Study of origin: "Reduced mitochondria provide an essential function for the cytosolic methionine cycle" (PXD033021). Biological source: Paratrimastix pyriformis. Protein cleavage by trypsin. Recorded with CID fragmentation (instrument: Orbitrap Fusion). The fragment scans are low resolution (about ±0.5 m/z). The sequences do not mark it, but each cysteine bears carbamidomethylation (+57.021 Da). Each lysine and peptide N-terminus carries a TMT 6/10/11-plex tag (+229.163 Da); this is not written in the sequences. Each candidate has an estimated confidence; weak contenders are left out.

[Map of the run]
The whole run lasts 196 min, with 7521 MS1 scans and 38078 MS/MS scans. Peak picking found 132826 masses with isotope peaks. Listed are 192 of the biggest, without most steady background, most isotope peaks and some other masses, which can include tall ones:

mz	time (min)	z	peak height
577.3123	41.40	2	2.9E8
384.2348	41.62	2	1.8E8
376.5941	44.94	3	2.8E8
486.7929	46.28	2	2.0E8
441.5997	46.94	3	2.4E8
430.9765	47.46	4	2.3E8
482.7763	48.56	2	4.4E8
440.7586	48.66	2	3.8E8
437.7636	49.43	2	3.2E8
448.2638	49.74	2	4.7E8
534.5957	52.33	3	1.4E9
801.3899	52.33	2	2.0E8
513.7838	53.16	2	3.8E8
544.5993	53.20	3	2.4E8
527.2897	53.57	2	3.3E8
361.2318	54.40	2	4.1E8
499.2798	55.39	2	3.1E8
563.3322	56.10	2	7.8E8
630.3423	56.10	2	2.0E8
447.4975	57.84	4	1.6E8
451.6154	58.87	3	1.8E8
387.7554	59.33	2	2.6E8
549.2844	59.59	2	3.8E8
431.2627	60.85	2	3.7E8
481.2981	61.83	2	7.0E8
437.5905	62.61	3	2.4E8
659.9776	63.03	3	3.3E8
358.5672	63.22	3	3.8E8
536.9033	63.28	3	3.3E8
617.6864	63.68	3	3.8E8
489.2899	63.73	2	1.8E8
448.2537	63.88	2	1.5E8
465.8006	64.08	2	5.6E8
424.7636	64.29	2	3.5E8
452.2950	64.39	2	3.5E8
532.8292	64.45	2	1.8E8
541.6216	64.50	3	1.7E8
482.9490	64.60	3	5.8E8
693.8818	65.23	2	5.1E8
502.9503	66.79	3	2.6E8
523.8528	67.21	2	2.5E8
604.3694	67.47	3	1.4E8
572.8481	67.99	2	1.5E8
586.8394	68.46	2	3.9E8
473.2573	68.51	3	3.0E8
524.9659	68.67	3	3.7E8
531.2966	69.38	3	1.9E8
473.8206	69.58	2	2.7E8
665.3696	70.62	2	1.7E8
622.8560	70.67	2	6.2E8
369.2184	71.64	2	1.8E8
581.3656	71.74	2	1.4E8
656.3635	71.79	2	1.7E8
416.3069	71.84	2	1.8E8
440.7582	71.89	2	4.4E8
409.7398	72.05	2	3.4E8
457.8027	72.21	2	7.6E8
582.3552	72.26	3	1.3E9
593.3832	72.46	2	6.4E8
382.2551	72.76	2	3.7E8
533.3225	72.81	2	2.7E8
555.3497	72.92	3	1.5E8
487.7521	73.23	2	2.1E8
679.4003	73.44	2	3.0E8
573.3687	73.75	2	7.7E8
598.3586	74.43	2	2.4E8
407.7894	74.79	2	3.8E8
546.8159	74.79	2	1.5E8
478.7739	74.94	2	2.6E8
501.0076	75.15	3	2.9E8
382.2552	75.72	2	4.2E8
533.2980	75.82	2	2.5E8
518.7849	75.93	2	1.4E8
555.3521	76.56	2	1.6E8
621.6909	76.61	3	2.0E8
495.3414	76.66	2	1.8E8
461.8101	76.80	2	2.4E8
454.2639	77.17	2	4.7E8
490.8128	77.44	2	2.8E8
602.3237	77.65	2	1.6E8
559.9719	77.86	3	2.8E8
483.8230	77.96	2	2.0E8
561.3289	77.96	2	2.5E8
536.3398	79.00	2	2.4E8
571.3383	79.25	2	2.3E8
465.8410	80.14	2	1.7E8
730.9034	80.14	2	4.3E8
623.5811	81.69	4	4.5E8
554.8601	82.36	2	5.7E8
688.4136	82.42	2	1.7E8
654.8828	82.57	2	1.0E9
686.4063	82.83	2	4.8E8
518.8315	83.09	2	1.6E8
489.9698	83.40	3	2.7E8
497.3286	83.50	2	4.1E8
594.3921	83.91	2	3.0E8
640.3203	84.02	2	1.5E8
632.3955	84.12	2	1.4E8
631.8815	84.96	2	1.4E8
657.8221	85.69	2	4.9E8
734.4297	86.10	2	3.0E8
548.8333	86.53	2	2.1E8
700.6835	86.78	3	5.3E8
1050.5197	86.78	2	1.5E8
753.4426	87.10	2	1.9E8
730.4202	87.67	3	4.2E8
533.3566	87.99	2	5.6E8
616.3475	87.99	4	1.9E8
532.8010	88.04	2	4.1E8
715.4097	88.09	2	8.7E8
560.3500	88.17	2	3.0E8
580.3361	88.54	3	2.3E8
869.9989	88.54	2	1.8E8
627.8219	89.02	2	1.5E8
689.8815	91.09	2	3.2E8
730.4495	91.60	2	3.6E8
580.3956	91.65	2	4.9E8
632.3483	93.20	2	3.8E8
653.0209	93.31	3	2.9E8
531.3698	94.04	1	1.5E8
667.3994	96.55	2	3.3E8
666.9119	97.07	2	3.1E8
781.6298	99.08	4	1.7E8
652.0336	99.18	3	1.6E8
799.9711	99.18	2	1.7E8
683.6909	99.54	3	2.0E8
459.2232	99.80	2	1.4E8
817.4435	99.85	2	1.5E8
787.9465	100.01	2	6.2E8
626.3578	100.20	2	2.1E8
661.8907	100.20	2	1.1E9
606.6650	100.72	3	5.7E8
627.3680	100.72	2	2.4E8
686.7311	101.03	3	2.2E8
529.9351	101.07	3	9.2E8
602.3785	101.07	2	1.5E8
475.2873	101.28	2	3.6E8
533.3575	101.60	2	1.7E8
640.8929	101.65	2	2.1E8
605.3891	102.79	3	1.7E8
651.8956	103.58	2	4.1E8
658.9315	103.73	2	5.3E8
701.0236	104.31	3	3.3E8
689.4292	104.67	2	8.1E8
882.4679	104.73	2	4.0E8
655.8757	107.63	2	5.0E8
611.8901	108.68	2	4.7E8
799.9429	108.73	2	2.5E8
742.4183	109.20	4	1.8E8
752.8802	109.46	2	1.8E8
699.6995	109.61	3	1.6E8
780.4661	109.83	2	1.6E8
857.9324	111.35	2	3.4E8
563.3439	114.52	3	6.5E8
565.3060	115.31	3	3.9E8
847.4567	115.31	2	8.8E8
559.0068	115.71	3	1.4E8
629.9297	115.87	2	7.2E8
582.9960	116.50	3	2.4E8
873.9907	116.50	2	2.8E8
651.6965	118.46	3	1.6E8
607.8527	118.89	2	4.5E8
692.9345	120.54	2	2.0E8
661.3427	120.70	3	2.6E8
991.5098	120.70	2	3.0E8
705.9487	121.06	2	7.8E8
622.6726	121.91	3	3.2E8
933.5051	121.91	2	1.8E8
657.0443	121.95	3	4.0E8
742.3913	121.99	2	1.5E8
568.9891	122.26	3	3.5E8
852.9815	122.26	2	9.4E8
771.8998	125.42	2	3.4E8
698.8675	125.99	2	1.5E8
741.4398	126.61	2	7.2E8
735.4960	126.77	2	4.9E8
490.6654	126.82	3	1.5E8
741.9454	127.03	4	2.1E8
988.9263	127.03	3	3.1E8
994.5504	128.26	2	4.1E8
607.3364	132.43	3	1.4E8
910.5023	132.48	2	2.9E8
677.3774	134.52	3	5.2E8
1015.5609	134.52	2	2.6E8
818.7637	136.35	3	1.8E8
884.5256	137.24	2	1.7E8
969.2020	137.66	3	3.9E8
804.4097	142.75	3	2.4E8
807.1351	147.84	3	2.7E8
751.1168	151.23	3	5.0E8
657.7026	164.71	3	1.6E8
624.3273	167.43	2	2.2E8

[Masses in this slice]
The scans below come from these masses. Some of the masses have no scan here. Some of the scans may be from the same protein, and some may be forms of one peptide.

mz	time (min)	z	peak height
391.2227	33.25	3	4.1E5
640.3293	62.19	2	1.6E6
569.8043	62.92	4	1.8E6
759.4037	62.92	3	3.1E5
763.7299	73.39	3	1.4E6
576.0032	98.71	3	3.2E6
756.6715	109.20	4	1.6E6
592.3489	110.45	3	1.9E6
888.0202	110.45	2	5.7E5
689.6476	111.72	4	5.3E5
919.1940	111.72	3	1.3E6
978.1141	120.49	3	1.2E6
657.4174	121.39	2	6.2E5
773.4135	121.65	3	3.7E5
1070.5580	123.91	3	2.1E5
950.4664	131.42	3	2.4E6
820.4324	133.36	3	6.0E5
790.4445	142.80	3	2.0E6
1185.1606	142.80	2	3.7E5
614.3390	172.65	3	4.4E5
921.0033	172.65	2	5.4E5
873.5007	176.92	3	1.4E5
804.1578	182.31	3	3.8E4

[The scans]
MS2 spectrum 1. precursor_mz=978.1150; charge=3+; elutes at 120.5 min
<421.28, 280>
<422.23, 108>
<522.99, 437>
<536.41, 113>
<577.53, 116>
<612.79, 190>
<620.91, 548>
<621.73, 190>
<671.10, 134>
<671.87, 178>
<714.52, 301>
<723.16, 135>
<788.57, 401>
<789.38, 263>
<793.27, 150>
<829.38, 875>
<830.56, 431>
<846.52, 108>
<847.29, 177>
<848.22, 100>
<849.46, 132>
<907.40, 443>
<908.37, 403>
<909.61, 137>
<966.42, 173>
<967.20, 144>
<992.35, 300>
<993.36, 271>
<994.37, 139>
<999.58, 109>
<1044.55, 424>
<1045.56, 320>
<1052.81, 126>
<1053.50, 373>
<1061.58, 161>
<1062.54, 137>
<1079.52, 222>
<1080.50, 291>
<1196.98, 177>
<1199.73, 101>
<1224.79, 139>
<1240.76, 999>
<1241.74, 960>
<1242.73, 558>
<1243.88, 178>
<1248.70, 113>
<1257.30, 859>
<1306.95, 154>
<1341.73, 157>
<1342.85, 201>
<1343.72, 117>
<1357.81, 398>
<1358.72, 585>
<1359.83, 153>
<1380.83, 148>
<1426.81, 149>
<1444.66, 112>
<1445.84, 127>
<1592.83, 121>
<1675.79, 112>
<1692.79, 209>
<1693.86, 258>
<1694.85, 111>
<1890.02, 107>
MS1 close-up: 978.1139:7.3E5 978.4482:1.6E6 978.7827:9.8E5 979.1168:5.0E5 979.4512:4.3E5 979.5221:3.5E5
Interpreted peaks: 421.28 [y3 +VFR], 536.41 [y4 +D], 793.27 [y6 +QE], 907.40 [y7 +N], 1044.55 [y8 +H], 522.99 [y8(2+)], 1240.76 [y10 +PV], 620.91 [y10(2+)], 1341.73 [y11 +T], 788.57 [y13(2+) +SF], 1052.81 [y17(2+)], 714.52 [b4], 829.38 [b5 +D], 992.35 [b6 +Y], 1079.52 [b7 +S], 1357.81 [b9 +YD], 1444.66 [b10 +S], 1692.79 [b12 +FT], 847.29 [b12(2+)], 1061.58 [b7-H2O or b16-H2O(2+)], 422.23 [y3+i], 830.56 [b5+i], 1045.56 [y8+i], 1241.74 [y10+i], 1693.86 [b12+i]
Candidate: SYSFDYSYDSFTPVHNQEDVFR
Match probability: 99%
Other candidates: none
Protein: Kinesin-like protein (PAPYR_7349, A0ABQ8UK85)

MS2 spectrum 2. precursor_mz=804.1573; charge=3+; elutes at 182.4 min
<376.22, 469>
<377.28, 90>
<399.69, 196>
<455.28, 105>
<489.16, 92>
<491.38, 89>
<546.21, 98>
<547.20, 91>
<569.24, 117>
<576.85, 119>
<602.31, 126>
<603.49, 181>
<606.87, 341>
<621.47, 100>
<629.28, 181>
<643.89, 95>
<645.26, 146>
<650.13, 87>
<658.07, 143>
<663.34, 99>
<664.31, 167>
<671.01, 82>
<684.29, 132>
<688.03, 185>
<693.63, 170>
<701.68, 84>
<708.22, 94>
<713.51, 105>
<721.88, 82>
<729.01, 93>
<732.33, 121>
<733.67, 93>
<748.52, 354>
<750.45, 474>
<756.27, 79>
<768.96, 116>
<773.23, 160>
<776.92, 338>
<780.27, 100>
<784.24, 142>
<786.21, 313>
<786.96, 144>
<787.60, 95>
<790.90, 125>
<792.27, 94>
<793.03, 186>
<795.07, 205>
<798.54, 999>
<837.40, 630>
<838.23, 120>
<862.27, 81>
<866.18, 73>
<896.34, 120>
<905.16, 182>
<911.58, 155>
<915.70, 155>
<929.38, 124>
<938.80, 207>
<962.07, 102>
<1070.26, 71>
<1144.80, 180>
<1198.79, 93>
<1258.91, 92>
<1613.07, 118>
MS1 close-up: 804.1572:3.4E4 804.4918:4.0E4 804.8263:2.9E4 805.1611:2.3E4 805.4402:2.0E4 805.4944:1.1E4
Interpreted peaks: 376.22 [y1 +K], 602.31 [y3 +LL], 798.54 [y5 +PV], 911.58 [y6 +I], 787.60 [y14(2+)], 837.40 [b5], 629.28 [b9(2+)], 658.07 [b10(2+) +G], 693.63 [b11(2+) +A], 721.88 [b12(2+) +G], 750.45 [b13(2+) +G], 905.16 [b16(2+) +IPV], 838.23 [b5+i]
Candidate: FESMIPPIIGAGGIPVLLK
Match probability: 99%
Other candidates: none
Protein: Ribonuclease H2 subunit B (PAPYR_6949, A0ABQ8UE74)

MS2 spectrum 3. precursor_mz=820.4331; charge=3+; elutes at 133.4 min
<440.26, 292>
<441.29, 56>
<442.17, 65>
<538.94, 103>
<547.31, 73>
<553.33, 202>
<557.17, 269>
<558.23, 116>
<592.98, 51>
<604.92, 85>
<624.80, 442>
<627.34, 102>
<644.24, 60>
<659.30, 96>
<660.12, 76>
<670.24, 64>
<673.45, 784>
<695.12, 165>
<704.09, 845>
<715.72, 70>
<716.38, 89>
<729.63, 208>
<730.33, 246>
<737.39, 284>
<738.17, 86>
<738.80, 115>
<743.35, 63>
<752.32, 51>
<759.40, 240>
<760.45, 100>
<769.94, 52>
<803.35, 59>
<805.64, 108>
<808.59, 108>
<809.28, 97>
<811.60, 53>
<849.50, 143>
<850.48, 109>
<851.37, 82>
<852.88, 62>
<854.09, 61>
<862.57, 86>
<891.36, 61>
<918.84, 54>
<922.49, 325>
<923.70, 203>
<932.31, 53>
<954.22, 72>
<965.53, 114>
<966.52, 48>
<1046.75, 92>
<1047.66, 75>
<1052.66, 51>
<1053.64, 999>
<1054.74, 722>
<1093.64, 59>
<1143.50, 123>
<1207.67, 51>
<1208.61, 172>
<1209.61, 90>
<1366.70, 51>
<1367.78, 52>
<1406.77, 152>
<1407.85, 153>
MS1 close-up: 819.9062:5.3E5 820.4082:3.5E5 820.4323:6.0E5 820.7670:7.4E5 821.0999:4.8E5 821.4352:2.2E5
Interpreted peaks: 440.26 [y4], 553.33 [y5 +L], 737.39 [y7 +LA], 850.48 [y8 +I], 965.53 [y9 +D], 1093.64 [y10 +Q], 547.31 [y10(2+)], 1208.61 [y11 +D], 604.92 [y11(2+)], 1406.77 [y13 +PT], 704.09 [y13(2+)], 759.40 [b5], 922.49 [b6 +Y], 1053.64 [b7 +M], 1366.70 [b10 +PTD], 805.64 [b12(2+) +QD], 954.22 [b15(2+) +ILA], 1143.50 [b19(2+)], 738.80 [b11-H2O(2+)], 852.88 [b13-H2O(2+)], 441.29 [y4+i], 760.45 [b5+i], 966.52 [y9+i], 1054.74 [b7+i], 1209.61 [y11+i], 1367.78 [b10+i], 1407.85 [y13+i]
Candidate: ILTSDYMPTDQDILALGAHR
Match probability: 99%
Other candidates: none
Protein: VWFA domain-containing protein (PAPYR_1352, A0ABQ8UXQ8)

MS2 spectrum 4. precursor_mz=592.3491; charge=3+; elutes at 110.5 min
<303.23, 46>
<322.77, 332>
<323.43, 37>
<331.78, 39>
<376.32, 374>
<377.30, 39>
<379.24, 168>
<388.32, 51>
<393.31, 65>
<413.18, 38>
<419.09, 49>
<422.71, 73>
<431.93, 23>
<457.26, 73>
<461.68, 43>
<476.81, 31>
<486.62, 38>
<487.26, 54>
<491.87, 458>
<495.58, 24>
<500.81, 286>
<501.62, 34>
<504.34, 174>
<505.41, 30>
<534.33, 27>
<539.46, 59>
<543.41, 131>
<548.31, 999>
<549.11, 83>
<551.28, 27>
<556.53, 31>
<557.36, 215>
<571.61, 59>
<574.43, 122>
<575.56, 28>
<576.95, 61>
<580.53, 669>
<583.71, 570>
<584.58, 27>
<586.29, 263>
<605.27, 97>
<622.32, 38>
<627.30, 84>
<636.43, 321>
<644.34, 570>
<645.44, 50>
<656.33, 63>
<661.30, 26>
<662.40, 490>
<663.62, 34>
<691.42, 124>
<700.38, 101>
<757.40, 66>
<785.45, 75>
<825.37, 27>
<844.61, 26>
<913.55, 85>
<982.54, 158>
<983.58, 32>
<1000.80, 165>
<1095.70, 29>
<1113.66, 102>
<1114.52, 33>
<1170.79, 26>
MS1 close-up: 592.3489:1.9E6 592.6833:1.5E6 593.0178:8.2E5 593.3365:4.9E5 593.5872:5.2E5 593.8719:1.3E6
Interpreted peaks: 376.32 [y1 +K], 504.34 [y2 +Q], 605.27 [y3 +T], 303.23 [y3(2+)], 662.40 [y4 +G], 331.78 [y4(2+)], 388.32 [y5(2+) +I], 431.93 [y6(2+) +S], 543.41 [b3 +IEA], 785.45 [b5 +LE], 913.55 [b6 +Q], 457.26 [b6(2+)], 500.81 [b7(2+) +S], 1113.66 [b8 +I], 557.36 [b8(2+)], 1170.79 [b9 +G], 636.43 [b10(2+) +T], 700.38 [b11(2+) +Q], 982.54 [b7-H2O], 491.87 [b7-H2O(2+)], 548.31 [b8-H2O(2+)], 627.30 [b10-H2O(2+)], 691.42 [b11-H2O(2+)], 377.30 [y1+i], 505.41 [y2+i], 1114.52 [b8+i]
Candidate: IEALEQSIGTQK
Match probability: 99%
Other candidates: none
Protein: Syntaxin 18 (PAPYR_8581, A0ABQ8UAE3)

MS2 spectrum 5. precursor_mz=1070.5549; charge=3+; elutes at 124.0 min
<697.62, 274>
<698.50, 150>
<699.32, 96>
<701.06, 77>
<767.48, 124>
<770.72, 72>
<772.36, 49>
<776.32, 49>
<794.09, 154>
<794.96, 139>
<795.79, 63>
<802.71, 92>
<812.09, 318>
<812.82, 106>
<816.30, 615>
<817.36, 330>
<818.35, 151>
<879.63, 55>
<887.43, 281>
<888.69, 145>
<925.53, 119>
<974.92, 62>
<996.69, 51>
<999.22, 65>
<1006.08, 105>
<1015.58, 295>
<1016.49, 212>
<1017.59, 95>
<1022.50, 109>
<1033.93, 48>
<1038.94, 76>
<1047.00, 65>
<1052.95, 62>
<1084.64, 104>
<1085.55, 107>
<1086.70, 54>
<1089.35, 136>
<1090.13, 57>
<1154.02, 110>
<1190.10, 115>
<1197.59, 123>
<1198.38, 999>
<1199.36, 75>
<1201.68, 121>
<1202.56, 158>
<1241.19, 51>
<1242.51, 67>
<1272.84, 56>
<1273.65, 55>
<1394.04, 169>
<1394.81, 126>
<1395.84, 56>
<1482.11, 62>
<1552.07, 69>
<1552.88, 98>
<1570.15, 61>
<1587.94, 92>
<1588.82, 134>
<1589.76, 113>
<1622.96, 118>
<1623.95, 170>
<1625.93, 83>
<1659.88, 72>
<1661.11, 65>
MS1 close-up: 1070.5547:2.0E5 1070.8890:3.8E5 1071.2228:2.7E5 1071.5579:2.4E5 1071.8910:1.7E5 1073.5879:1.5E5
Interpreted peaks: 816.30 [y7], 887.43 [y8 +A], 1015.58 [y9 +Q], 1201.68 [y11 +SV], 1272.84 [y12 +A], 1587.94 [y15 +PSM], 1084.64 [b9], 697.62 [b12(2+) +PLV], 1552.07 [b14 +SA], 1622.96 [b15 +A], 812.09 [b15(2+)], 1197.59 [b23(2+)], 1006.08 [y20-H2O(2+)], 1089.35 [b21-H2O(2+)], 817.36 [y7+i], 1016.49 [y9+i], 1273.65 [y12+i]
Candidate: APTAQPSTTPLVSAAPSMASVQAPDQGLMR
Match probability: 90%
Other candidates: none
Protein: VWFA domain-containing protein (PAPYR_1352, A0ABQ8UXQ8)

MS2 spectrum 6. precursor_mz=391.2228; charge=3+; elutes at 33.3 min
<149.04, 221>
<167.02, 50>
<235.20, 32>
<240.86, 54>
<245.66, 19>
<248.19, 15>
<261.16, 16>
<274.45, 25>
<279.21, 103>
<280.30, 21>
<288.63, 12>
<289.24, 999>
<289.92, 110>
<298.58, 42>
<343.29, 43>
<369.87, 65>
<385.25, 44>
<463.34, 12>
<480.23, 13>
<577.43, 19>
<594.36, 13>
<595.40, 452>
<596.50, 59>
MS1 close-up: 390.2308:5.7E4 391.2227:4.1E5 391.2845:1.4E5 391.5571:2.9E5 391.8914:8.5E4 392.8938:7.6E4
Interpreted peaks: 343.29 [y3 +APR], 289.24 [y5(2+) +PH], 595.40 [b3 +HLD], 596.50 [b3+i]
Candidate: HLDPHAPR
Match probability: 90%
Other candidates: none
Protein: VWFA domain-containing protein (PAPYR_1352, A0ABQ8UXQ8)

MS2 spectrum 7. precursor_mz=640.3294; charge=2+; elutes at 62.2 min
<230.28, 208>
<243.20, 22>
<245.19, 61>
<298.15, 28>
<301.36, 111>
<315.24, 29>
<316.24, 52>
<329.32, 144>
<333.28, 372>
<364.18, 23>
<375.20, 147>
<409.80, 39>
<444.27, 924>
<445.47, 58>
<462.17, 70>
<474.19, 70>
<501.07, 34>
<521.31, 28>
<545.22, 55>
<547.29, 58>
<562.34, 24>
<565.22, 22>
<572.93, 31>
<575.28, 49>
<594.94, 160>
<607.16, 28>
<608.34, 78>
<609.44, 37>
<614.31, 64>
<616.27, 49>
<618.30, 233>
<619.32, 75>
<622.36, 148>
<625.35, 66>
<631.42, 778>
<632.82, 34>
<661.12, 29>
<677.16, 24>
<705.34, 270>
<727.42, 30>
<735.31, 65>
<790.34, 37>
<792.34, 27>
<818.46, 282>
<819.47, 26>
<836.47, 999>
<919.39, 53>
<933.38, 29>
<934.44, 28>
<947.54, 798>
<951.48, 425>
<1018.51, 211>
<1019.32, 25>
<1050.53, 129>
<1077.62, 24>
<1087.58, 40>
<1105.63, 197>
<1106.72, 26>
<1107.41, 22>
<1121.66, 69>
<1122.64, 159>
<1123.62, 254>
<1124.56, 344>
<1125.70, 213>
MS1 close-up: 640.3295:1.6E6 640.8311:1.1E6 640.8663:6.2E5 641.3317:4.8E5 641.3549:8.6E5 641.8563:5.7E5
Interpreted peaks: 333.28 [y3 +ASR], 575.28 [y5 +IE], 735.31 [y6 +C], 836.47 [y7 +T], 951.48 [y8 +D], 329.32 [b1 +V], 444.27 [b2 +D], 545.22 [b3 +T], 705.34 [b4 +C], 818.46 [b5 +I], 947.54 [b6 +E], 1018.51 [b7 +A], 1105.63 [b8 +S], 245.19 [y2-NH3], 315.24 [y3-H2O], 316.24 [y3-NH3], 933.38 [y8-H2O], 1087.58 [b8-H2O], 301.36 [a1], 1077.62 [a8], 631.42 [prec-H2O(2+)], 445.47 [b2+i], 1019.32 [b7+i], 1106.72 [b8+i]
Candidate: VDTCIEASR
Match probability: 99%
Other candidates: none
Protein: Serine/threonine-protein phosphatase 2A 55 kDa regulatory subunit B (PAPYR_2024, A0ABQ8UQM3)

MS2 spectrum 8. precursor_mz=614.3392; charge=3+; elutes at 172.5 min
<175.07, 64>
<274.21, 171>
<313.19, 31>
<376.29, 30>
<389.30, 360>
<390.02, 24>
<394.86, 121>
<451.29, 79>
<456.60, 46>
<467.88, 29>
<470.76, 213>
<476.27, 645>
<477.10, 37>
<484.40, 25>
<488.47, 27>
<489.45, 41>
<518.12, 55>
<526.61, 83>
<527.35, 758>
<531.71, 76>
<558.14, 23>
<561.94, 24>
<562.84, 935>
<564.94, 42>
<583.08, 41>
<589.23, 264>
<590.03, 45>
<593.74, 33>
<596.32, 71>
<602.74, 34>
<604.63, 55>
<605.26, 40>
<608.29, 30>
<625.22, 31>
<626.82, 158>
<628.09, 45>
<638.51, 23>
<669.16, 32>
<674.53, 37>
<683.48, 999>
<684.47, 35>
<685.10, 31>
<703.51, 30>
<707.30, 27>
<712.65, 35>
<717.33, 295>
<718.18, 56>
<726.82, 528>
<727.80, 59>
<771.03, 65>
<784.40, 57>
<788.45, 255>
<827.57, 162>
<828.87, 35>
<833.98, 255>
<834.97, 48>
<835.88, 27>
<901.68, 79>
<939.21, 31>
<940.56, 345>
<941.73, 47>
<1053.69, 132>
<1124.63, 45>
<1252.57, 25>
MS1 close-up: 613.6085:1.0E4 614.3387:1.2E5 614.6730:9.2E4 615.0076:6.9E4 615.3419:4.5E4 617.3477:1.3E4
Interpreted peaks: 175.07 [y1 +R], 274.21 [y2 +V], 389.30 [y3 +D], 476.27 [y4 +S], 589.23 [y5 +I], 717.33 [y6 +Q], 788.45 [y7 +A], 394.86 [y7(2+)], 901.68 [y8 +L], 451.29 [y8(2+)], 827.57 [b5], 940.56 [b6 +I], 470.76 [b6(2+)], 1053.69 [b7 +L], 527.35 [b7(2+)], 1124.63 [b8 +A], 562.84 [b8(2+)], 1252.57 [b9 +Q], 626.82 [b9(2+)], 683.48 [b10(2+) +I], 726.82 [b11(2+) +S], 784.40 [b12(2+) +D], 833.98 [b13(2+) +V], 477.10 [y4+i], 590.03 [y5+i], 718.18 [y6+i], 941.73 [b6+i]
Candidate: TFFSDILAQISDVR
Match probability: 99%
Other candidates: none
Protein: Serine/threonine-protein phosphatase 2A 55 kDa regulatory subunit B (PAPYR_2024, A0ABQ8UQM3)

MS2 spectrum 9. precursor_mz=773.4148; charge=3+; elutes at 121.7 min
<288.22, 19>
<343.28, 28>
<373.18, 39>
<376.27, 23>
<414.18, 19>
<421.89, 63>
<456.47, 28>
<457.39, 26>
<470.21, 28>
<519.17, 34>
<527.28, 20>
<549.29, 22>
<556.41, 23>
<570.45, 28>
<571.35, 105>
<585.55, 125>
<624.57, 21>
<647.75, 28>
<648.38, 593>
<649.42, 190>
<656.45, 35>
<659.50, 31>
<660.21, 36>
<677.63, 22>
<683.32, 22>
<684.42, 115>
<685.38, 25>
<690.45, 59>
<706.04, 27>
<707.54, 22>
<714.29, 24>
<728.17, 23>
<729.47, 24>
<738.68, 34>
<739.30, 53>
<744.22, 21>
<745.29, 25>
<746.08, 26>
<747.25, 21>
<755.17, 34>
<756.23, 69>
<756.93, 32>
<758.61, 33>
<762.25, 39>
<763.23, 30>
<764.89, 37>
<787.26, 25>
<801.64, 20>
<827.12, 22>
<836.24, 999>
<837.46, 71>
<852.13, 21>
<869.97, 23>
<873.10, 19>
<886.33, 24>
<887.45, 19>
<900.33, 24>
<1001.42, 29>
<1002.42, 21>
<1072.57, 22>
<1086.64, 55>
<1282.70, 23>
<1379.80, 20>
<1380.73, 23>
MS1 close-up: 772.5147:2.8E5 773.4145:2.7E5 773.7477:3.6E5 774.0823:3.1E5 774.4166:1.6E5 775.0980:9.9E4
Interpreted peaks: 288.22 [y2 +LR], 585.55 [y5 +PAE], 714.29 [y6 +E], 886.33 [y8 +DG], 1001.42 [y9 +D], 1282.70 [y12 +PLA], 1379.80 [y13 +P], 690.45 [y13(2+)], 836.24 [y16(2+) +PPP], 549.29 [b3 +VGY], 648.38 [b4 +V], 745.29 [b5 +P], 659.50 [b11(2+)], 649.42 [b4+i], 1002.42 [y9+i]
Candidate: VGYVPPPPPLADDGEPAELR
Match probability: 98%
Other candidates: none
Protein: F-box domain-containing protein (PAPYR_8058, A0ABQ8UIL6)

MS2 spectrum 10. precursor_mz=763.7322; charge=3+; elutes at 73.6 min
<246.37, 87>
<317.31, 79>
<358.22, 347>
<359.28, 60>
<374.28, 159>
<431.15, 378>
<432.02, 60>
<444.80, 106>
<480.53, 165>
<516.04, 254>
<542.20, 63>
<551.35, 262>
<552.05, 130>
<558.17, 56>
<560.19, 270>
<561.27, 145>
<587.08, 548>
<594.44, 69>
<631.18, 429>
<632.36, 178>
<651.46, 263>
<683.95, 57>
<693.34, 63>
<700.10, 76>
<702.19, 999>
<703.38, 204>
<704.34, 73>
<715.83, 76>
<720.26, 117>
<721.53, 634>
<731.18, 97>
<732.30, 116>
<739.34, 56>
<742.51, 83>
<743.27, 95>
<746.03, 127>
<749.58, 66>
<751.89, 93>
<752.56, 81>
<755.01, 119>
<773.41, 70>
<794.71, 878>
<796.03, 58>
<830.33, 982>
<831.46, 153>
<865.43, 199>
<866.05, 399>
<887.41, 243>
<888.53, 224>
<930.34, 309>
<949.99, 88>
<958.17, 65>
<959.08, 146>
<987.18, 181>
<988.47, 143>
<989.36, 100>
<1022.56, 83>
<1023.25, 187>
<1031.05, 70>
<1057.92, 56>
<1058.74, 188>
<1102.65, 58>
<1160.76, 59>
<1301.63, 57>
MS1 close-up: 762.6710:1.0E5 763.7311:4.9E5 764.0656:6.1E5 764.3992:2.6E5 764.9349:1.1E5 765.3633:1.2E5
Interpreted peaks: 317.31 [y3 +AAR], 374.28 [y4 +G], 431.15 [y5 +G], 560.19 [y6 +E], 631.18 [y7 +A], 702.19 [y8 +A], 773.41 [y9 +A], 830.33 [y10 +G], 887.41 [y11 +G], 988.47 [y12 +T], 358.22 [b1 +Q], 720.26 [b5], 1301.63 [b12], 651.46 [b12(2+)], 794.71 [b16(2+)], 865.43 [b18(2+) +AA], 930.34 [b19(2+) +E], 987.18 [b21(2+) +GG], 1022.56 [b22(2+) +A], 1057.92 [b23(2+) +A], 542.20 [y6-H2O], 721.53 [b14-H2O(2+)], 359.28 [b1+i], 432.02 [y5+i], 632.36 [y7+i], 703.38 [y8+i], 831.46 [y10+i], 989.36 [y12+i]
Candidate: QPPPAPAAAAAETGGAAAEGGAAR
Match probability: 99%
Other candidates: none
Protein: F-box domain-containing protein (PAPYR_8058, A0ABQ8UIL6)

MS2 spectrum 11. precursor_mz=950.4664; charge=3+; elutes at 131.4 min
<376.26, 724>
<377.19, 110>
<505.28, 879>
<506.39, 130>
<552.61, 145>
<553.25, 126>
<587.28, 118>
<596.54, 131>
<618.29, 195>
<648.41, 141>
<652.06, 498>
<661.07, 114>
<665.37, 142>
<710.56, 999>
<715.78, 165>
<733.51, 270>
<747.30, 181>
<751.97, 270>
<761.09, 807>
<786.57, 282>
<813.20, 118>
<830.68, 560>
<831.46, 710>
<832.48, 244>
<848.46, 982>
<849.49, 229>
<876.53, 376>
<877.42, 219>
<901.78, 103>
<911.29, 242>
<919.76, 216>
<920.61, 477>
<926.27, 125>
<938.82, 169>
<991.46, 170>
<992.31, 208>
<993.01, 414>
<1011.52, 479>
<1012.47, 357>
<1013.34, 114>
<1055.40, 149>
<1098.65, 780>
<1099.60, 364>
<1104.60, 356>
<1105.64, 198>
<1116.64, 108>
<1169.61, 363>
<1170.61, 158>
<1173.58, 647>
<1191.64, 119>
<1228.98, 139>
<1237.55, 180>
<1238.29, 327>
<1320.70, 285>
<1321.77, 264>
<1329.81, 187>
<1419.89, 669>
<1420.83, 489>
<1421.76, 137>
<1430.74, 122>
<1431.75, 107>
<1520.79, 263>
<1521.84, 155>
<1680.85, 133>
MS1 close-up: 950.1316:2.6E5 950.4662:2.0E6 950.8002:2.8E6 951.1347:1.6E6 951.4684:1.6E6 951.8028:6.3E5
Interpreted peaks: 376.26 [y1 +K], 505.28 [y2 +E], 618.29 [y3 +I], 733.51 [y4 +D], 848.46 [y5 +D], 1011.52 [y6 +Y], 1098.65 [y7 +S], 1169.61 [y8 +A], 665.37 [y9(2+) +C], 1430.74 [y10 +T], 715.78 [y10(2+)], 648.41 [b4], 991.46 [b7 +VED], 1104.60 [b8 +L], 1191.64 [b9 +S], 596.54 [b9(2+)], 1320.70 [b10 +E], 661.07 [b10(2+)], 1419.89 [b11 +V], 710.56 [b11(2+)], 1520.79 [b12 +T], 761.09 [b12(2+)], 1680.85 [b13 +C], 1116.64 [b18(2+)], 1237.55 [b20(2+) +IE], 831.46 [y5-NH3], 652.06 [b10-H2O(2+)], 751.97 [b12-H2O(2+)], 876.53 [b6 or b14(2+)], 377.19 [y1+i], 506.39 [y2+i], 832.48 [y5-NH3+i], 849.49 [y5+i], 1012.47 [y6+i], 1099.60 [y7+i], 1105.64 [b8+i], 1170.61 [y8+i], 1321.77 [b10+i], 1420.83 [b11+i], 1431.75 [y10+i], 1521.84 [b12+i]
Candidate: TGPYVEDLSEVTCASYDDIEK
Match probability: 99%
Other candidates: none
Protein: Kinesin-like protein (PAPYR_7349, A0ABQ8UK85)

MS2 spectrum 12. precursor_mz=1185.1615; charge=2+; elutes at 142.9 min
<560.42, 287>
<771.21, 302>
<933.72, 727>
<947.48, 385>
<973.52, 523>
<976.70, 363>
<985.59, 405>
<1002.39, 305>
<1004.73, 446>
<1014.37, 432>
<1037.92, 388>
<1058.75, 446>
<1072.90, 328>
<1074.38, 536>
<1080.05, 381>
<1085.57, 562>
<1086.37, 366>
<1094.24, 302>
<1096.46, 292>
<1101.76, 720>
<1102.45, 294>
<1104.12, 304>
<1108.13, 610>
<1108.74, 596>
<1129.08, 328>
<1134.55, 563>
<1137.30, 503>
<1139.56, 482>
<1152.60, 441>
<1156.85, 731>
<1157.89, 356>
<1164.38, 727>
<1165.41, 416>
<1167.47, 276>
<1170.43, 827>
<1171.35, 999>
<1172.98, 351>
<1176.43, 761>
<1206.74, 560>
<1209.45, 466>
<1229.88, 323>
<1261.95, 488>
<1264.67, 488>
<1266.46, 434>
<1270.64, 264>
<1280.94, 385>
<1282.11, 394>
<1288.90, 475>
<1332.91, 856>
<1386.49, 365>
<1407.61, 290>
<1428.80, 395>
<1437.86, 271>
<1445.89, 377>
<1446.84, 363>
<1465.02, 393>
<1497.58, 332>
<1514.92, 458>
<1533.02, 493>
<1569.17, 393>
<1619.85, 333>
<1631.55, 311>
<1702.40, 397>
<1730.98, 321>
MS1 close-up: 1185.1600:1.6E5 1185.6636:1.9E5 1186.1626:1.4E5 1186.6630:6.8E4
Interpreted peaks: 560.42 [y3 +LAK], 933.72 [y6 +LME], 1261.95 [y10], 1332.91 [y11 +A], 1445.89 [y12 +L], 1533.02 [y13 +S], 1108.74 [b9], 1176.43 [prec-H2O(2+)], 1446.84 [y12+i]
Candidate: TYGAQSSLAGTGLLMELAK
Match probability: 99%
Other candidates: none
Protein: Peptidase M28 domain-containing protein (PAPYR_2383, A0ABQ8US22)

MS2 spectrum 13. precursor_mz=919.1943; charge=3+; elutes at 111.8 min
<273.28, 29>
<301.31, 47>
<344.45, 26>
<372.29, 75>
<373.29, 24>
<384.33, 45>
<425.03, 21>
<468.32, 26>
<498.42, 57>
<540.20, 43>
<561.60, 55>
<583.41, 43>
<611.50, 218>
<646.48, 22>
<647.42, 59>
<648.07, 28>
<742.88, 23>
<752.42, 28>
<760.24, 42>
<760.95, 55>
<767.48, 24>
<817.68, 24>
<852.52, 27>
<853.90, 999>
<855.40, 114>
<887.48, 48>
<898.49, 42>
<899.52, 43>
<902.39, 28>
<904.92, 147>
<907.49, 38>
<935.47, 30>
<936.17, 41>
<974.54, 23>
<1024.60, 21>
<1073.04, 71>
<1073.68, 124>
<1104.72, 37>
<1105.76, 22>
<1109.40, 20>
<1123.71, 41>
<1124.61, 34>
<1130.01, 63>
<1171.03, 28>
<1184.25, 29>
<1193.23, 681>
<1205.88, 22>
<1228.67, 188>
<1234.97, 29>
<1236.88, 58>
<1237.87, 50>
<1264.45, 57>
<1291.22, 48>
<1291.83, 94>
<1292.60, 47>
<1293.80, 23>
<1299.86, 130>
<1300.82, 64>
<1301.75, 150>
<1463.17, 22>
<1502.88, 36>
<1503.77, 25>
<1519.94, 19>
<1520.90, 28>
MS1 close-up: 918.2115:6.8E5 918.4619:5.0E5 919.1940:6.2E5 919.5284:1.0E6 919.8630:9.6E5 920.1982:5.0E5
Interpreted peaks: 498.42 [y4], 1519.94 [y13], 852.52 [y15(2+) +AL], 1228.67 [y24(2+)], 301.31 [b1 +A], 372.29 [b2 +A], 611.50 [b5 +PAA], 1123.71 [b11], 1236.88 [b12 +L], 1234.97 [b23(2+)], 1104.72 [y9-NH3], 1205.88 [y10-NH3], 1502.88 [y13-NH3], 273.28 [a1], 373.29 [b2+i], 1124.61 [b11+i], 1237.87 [b12+i], 1503.77 [y13-NH3+i]
Candidate: AAPAAPTGSVALPEATPQEIRPILR
Match probability: 99%
Other candidates: none
Protein: EamA family transporter (PAPYR_1355, A0ABQ8UUF6)

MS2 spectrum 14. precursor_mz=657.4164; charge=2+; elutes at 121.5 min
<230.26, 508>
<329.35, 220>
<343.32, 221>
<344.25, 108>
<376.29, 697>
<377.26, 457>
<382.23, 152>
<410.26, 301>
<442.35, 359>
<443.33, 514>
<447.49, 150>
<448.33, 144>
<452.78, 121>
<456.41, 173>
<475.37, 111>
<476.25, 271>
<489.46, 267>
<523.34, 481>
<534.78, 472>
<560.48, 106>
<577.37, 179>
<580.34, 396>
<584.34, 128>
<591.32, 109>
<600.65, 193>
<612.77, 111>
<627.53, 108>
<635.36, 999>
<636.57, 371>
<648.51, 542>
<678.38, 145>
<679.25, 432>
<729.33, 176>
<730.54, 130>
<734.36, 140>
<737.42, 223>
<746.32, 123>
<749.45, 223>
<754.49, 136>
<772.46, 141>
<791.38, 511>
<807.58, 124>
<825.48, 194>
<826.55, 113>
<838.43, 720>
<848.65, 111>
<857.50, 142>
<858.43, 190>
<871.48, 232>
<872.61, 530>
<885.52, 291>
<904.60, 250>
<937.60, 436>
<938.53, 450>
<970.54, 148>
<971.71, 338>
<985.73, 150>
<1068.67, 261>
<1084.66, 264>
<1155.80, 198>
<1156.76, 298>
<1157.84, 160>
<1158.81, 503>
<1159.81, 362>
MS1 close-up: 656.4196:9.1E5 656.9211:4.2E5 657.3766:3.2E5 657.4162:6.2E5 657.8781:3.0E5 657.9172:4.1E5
Interpreted peaks: 376.29 [y1 +K], 489.46 [y2 +L], 737.42 [y4 +TF], 838.43 [y5 +T], 937.60 [y6 +V], 476.25 [b2 +FV], 577.37 [b3 +T], 678.38 [b4 +T], 825.48 [b5 +F], 938.53 [b6 +L], 807.58 [b5-H2O], 648.51 [prec-H2O(2+)], 826.55 [b5+i]
Candidate: FVTTFLK
Match probability: 99%
Other candidates: none
Protein: 45.2 kDa GTP-binding protein (PAPYR_7652, A0ABQ8UHV3)

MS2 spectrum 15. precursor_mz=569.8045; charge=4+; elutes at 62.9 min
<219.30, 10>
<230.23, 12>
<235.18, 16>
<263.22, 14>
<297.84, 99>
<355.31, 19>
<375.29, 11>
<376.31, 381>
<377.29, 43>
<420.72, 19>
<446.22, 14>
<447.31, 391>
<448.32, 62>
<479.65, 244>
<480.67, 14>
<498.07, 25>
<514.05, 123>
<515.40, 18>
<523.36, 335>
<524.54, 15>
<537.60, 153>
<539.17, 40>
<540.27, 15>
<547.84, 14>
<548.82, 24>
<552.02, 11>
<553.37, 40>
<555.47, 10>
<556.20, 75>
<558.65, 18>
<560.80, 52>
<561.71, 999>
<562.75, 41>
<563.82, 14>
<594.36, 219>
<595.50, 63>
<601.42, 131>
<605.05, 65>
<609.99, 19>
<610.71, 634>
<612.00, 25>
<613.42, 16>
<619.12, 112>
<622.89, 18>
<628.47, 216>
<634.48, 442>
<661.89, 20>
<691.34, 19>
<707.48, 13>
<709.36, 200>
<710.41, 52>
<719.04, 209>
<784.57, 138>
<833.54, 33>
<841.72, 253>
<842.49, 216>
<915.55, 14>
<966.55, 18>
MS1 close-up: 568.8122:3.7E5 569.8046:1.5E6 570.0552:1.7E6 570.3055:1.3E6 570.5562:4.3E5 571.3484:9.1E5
Interpreted peaks: 376.31 [y1 +K], 447.31 [y2 +A], 594.36 [y3 +F], 297.84 [y3(2+)], 709.36 [y4 +D], 605.05 [b6(2+)], 661.89 [b7(2+) +N], 719.04 [b8(2+) +N], 479.65 [b8(3+)], 784.57 [b9(2+) +M], 523.36 [b9(3+)], 841.72 [b10(2+) +D], 561.71 [b10(3+)], 610.71 [b11(3+) +F], 634.48 [b12(3+) +A], 377.29 [y1+i], 448.32 [y2+i], 595.50 [y3+i], 710.41 [y4+i]
Candidate: KPHEEENNMDFAK
Match probability: 98%
Other candidates: none
Protein: Serine/threonine-protein phosphatase 2A 55 kDa regulatory subunit B (PAPYR_2024, A0ABQ8UQM3)

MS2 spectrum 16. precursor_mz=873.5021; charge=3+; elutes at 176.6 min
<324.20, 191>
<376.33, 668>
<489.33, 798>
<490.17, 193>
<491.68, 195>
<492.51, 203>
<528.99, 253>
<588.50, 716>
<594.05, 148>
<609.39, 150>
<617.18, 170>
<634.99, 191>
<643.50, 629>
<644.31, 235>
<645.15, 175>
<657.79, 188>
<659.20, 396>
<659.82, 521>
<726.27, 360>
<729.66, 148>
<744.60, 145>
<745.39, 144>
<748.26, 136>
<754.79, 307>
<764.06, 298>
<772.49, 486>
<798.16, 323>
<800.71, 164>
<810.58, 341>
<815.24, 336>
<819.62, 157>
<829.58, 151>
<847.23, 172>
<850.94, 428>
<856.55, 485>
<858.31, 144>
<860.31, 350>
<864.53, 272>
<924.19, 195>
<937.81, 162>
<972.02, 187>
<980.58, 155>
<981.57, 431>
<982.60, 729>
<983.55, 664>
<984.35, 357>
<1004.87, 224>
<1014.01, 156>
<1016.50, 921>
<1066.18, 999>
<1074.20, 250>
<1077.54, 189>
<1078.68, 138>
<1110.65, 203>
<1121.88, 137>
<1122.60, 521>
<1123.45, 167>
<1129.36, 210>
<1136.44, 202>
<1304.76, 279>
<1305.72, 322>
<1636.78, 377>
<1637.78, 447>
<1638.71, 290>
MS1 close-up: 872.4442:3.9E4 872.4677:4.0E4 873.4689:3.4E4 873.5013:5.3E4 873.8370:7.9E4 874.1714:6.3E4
Interpreted peaks: 376.33 [y1 +K], 489.33 [y2 +L], 588.50 [y3 +V], 659.20 [y4 +A], 772.49 [y5 +I], 982.60 [y7 +PL], 1110.65 [y8 +Q], 657.79 [y10(2+) +FG], 729.66 [b4], 1304.76 [b9], 726.27 [b10(2+) +F], 754.79 [b11(2+) +G], 1636.78 [b12 +Q], 924.19 [b14(2+) +PL], 980.58 [b15(2+) +I], 1016.50 [b16(2+) +A], 1122.60 [b18(2+) +VL], 764.06 [y12-H2O(2+)], 858.31 [b5 or b13-H2O(2+)], 490.17 [y2+i], 1637.78 [b12+i]
Candidate: WSILESETEFGQPLIAVLK
Match probability: 99%
Other candidates: none
Protein: F-box domain-containing protein (PAPYR_8058, A0ABQ8UIL6)

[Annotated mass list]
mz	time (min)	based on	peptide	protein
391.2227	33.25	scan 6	HLDPHAPR	VWFA domain-containing protein (A0ABQ8UXQ8)
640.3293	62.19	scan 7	VDTCIEASR	Serine/threonine-protein phosphatase 2A 55 kDa regulatory subunit B (A0ABQ8UQM3)
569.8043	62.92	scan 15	KPHEEENNMDFAK	Serine/threonine-protein phosphatase 2A 55 kDa regulatory subunit B (A0ABQ8UQM3)
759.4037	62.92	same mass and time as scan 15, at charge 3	KPHEEENNMDFAK	Serine/threonine-protein phosphatase 2A 55 kDa regulatory subunit B (A0ABQ8UQM3)
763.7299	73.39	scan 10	QPPPAPAAAAAETGGAAAEGGAAR	F-box domain-containing protein (A0ABQ8UIL6)
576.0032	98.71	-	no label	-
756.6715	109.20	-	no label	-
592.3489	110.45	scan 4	IEALEQSIGTQK	Syntaxin 18 (A0ABQ8UAE3)
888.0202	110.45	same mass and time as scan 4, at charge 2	IEALEQSIGTQK	Syntaxin 18 (A0ABQ8UAE3)
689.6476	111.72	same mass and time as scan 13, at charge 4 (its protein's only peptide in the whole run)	AAPAAPTGSVALPEATPQEIRPILR	EamA family transporter (A0ABQ8UUF6) (rests on one peptide)
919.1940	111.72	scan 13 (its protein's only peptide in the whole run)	AAPAAPTGSVALPEATPQEIRPILR	EamA family transporter (A0ABQ8UUF6) (rests on one peptide)
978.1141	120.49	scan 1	SYSFDYSYDSFTPVHNQEDVFR	Kinesin-like protein (A0ABQ8UK85)
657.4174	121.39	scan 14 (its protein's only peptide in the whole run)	FVTTFLK	45.2 kDa GTP-binding protein (A0ABQ8UHV3) (rests on one peptide)
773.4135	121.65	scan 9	VGYVPPPPPLADDGEPAELR	F-box domain-containing protein (A0ABQ8UIL6)
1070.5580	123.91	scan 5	APTAQPSTTPLVSAAPSMASVQAPDQGLMR	VWFA domain-containing protein (A0ABQ8UXQ8)
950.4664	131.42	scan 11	TGPYVEDLSEVTCASYDDIEK	Kinesin-like protein (A0ABQ8UK85)
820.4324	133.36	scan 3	ILTSDYMPTDQDILALGAHR	VWFA domain-containing protein (A0ABQ8UXQ8)
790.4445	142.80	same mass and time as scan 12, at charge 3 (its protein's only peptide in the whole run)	TYGAQSSLAGTGLLMELAK	Peptidase M28 domain-containing protein (A0ABQ8US22) (rests on one peptide)
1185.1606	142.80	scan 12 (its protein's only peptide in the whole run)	TYGAQSSLAGTGLLMELAK	Peptidase M28 domain-containing protein (A0ABQ8US22) (rests on one peptide)
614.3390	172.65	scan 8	TFFSDILAQISDVR	Serine/threonine-protein phosphatase 2A 55 kDa regulatory subunit B (A0ABQ8UQM3)
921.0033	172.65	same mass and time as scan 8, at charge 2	TFFSDILAQISDVR	Serine/threonine-protein phosphatase 2A 55 kDa regulatory subunit B (A0ABQ8UQM3)
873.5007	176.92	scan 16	WSILESETEFGQPLIAVLK	F-box domain-containing protein (A0ABQ8UIL6)
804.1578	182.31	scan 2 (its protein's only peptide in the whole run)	FESMIPPIIGAGGIPVLLK	Ribonuclease H2 subunit B (A0ABQ8UE74) (rests on one peptide)

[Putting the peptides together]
- Scans 1 and 11: 2 peptides of Kinesin-like protein (PAPYR_7349, A0ABQ8UK85). These scans cover residues 69-90 and 192-212 of its 381 residues.
- Scans 3, 5 and 6: 3 peptides of VWFA domain-containing protein (PAPYR_1352, A0ABQ8UXQ8). These scans cover residues 120-147 and 704-733 of its 1314 residues.
- Scans 7, 8 and 15: 3 peptides of Serine/threonine-protein phosphatase 2A 55 kDa regulatory subunit B (PAPYR_2024, A0ABQ8UQM3). These scans cover residues 224-237, 320-328 and 359-371 of its 399 residues.
- Scans 9, 10 and 16: 3 peptides of F-box domain-containing protein (PAPYR_8058, A0ABQ8UIL6). These scans cover residues 103-121, 1255-1278 and 1843-1862 of its 2027 residues.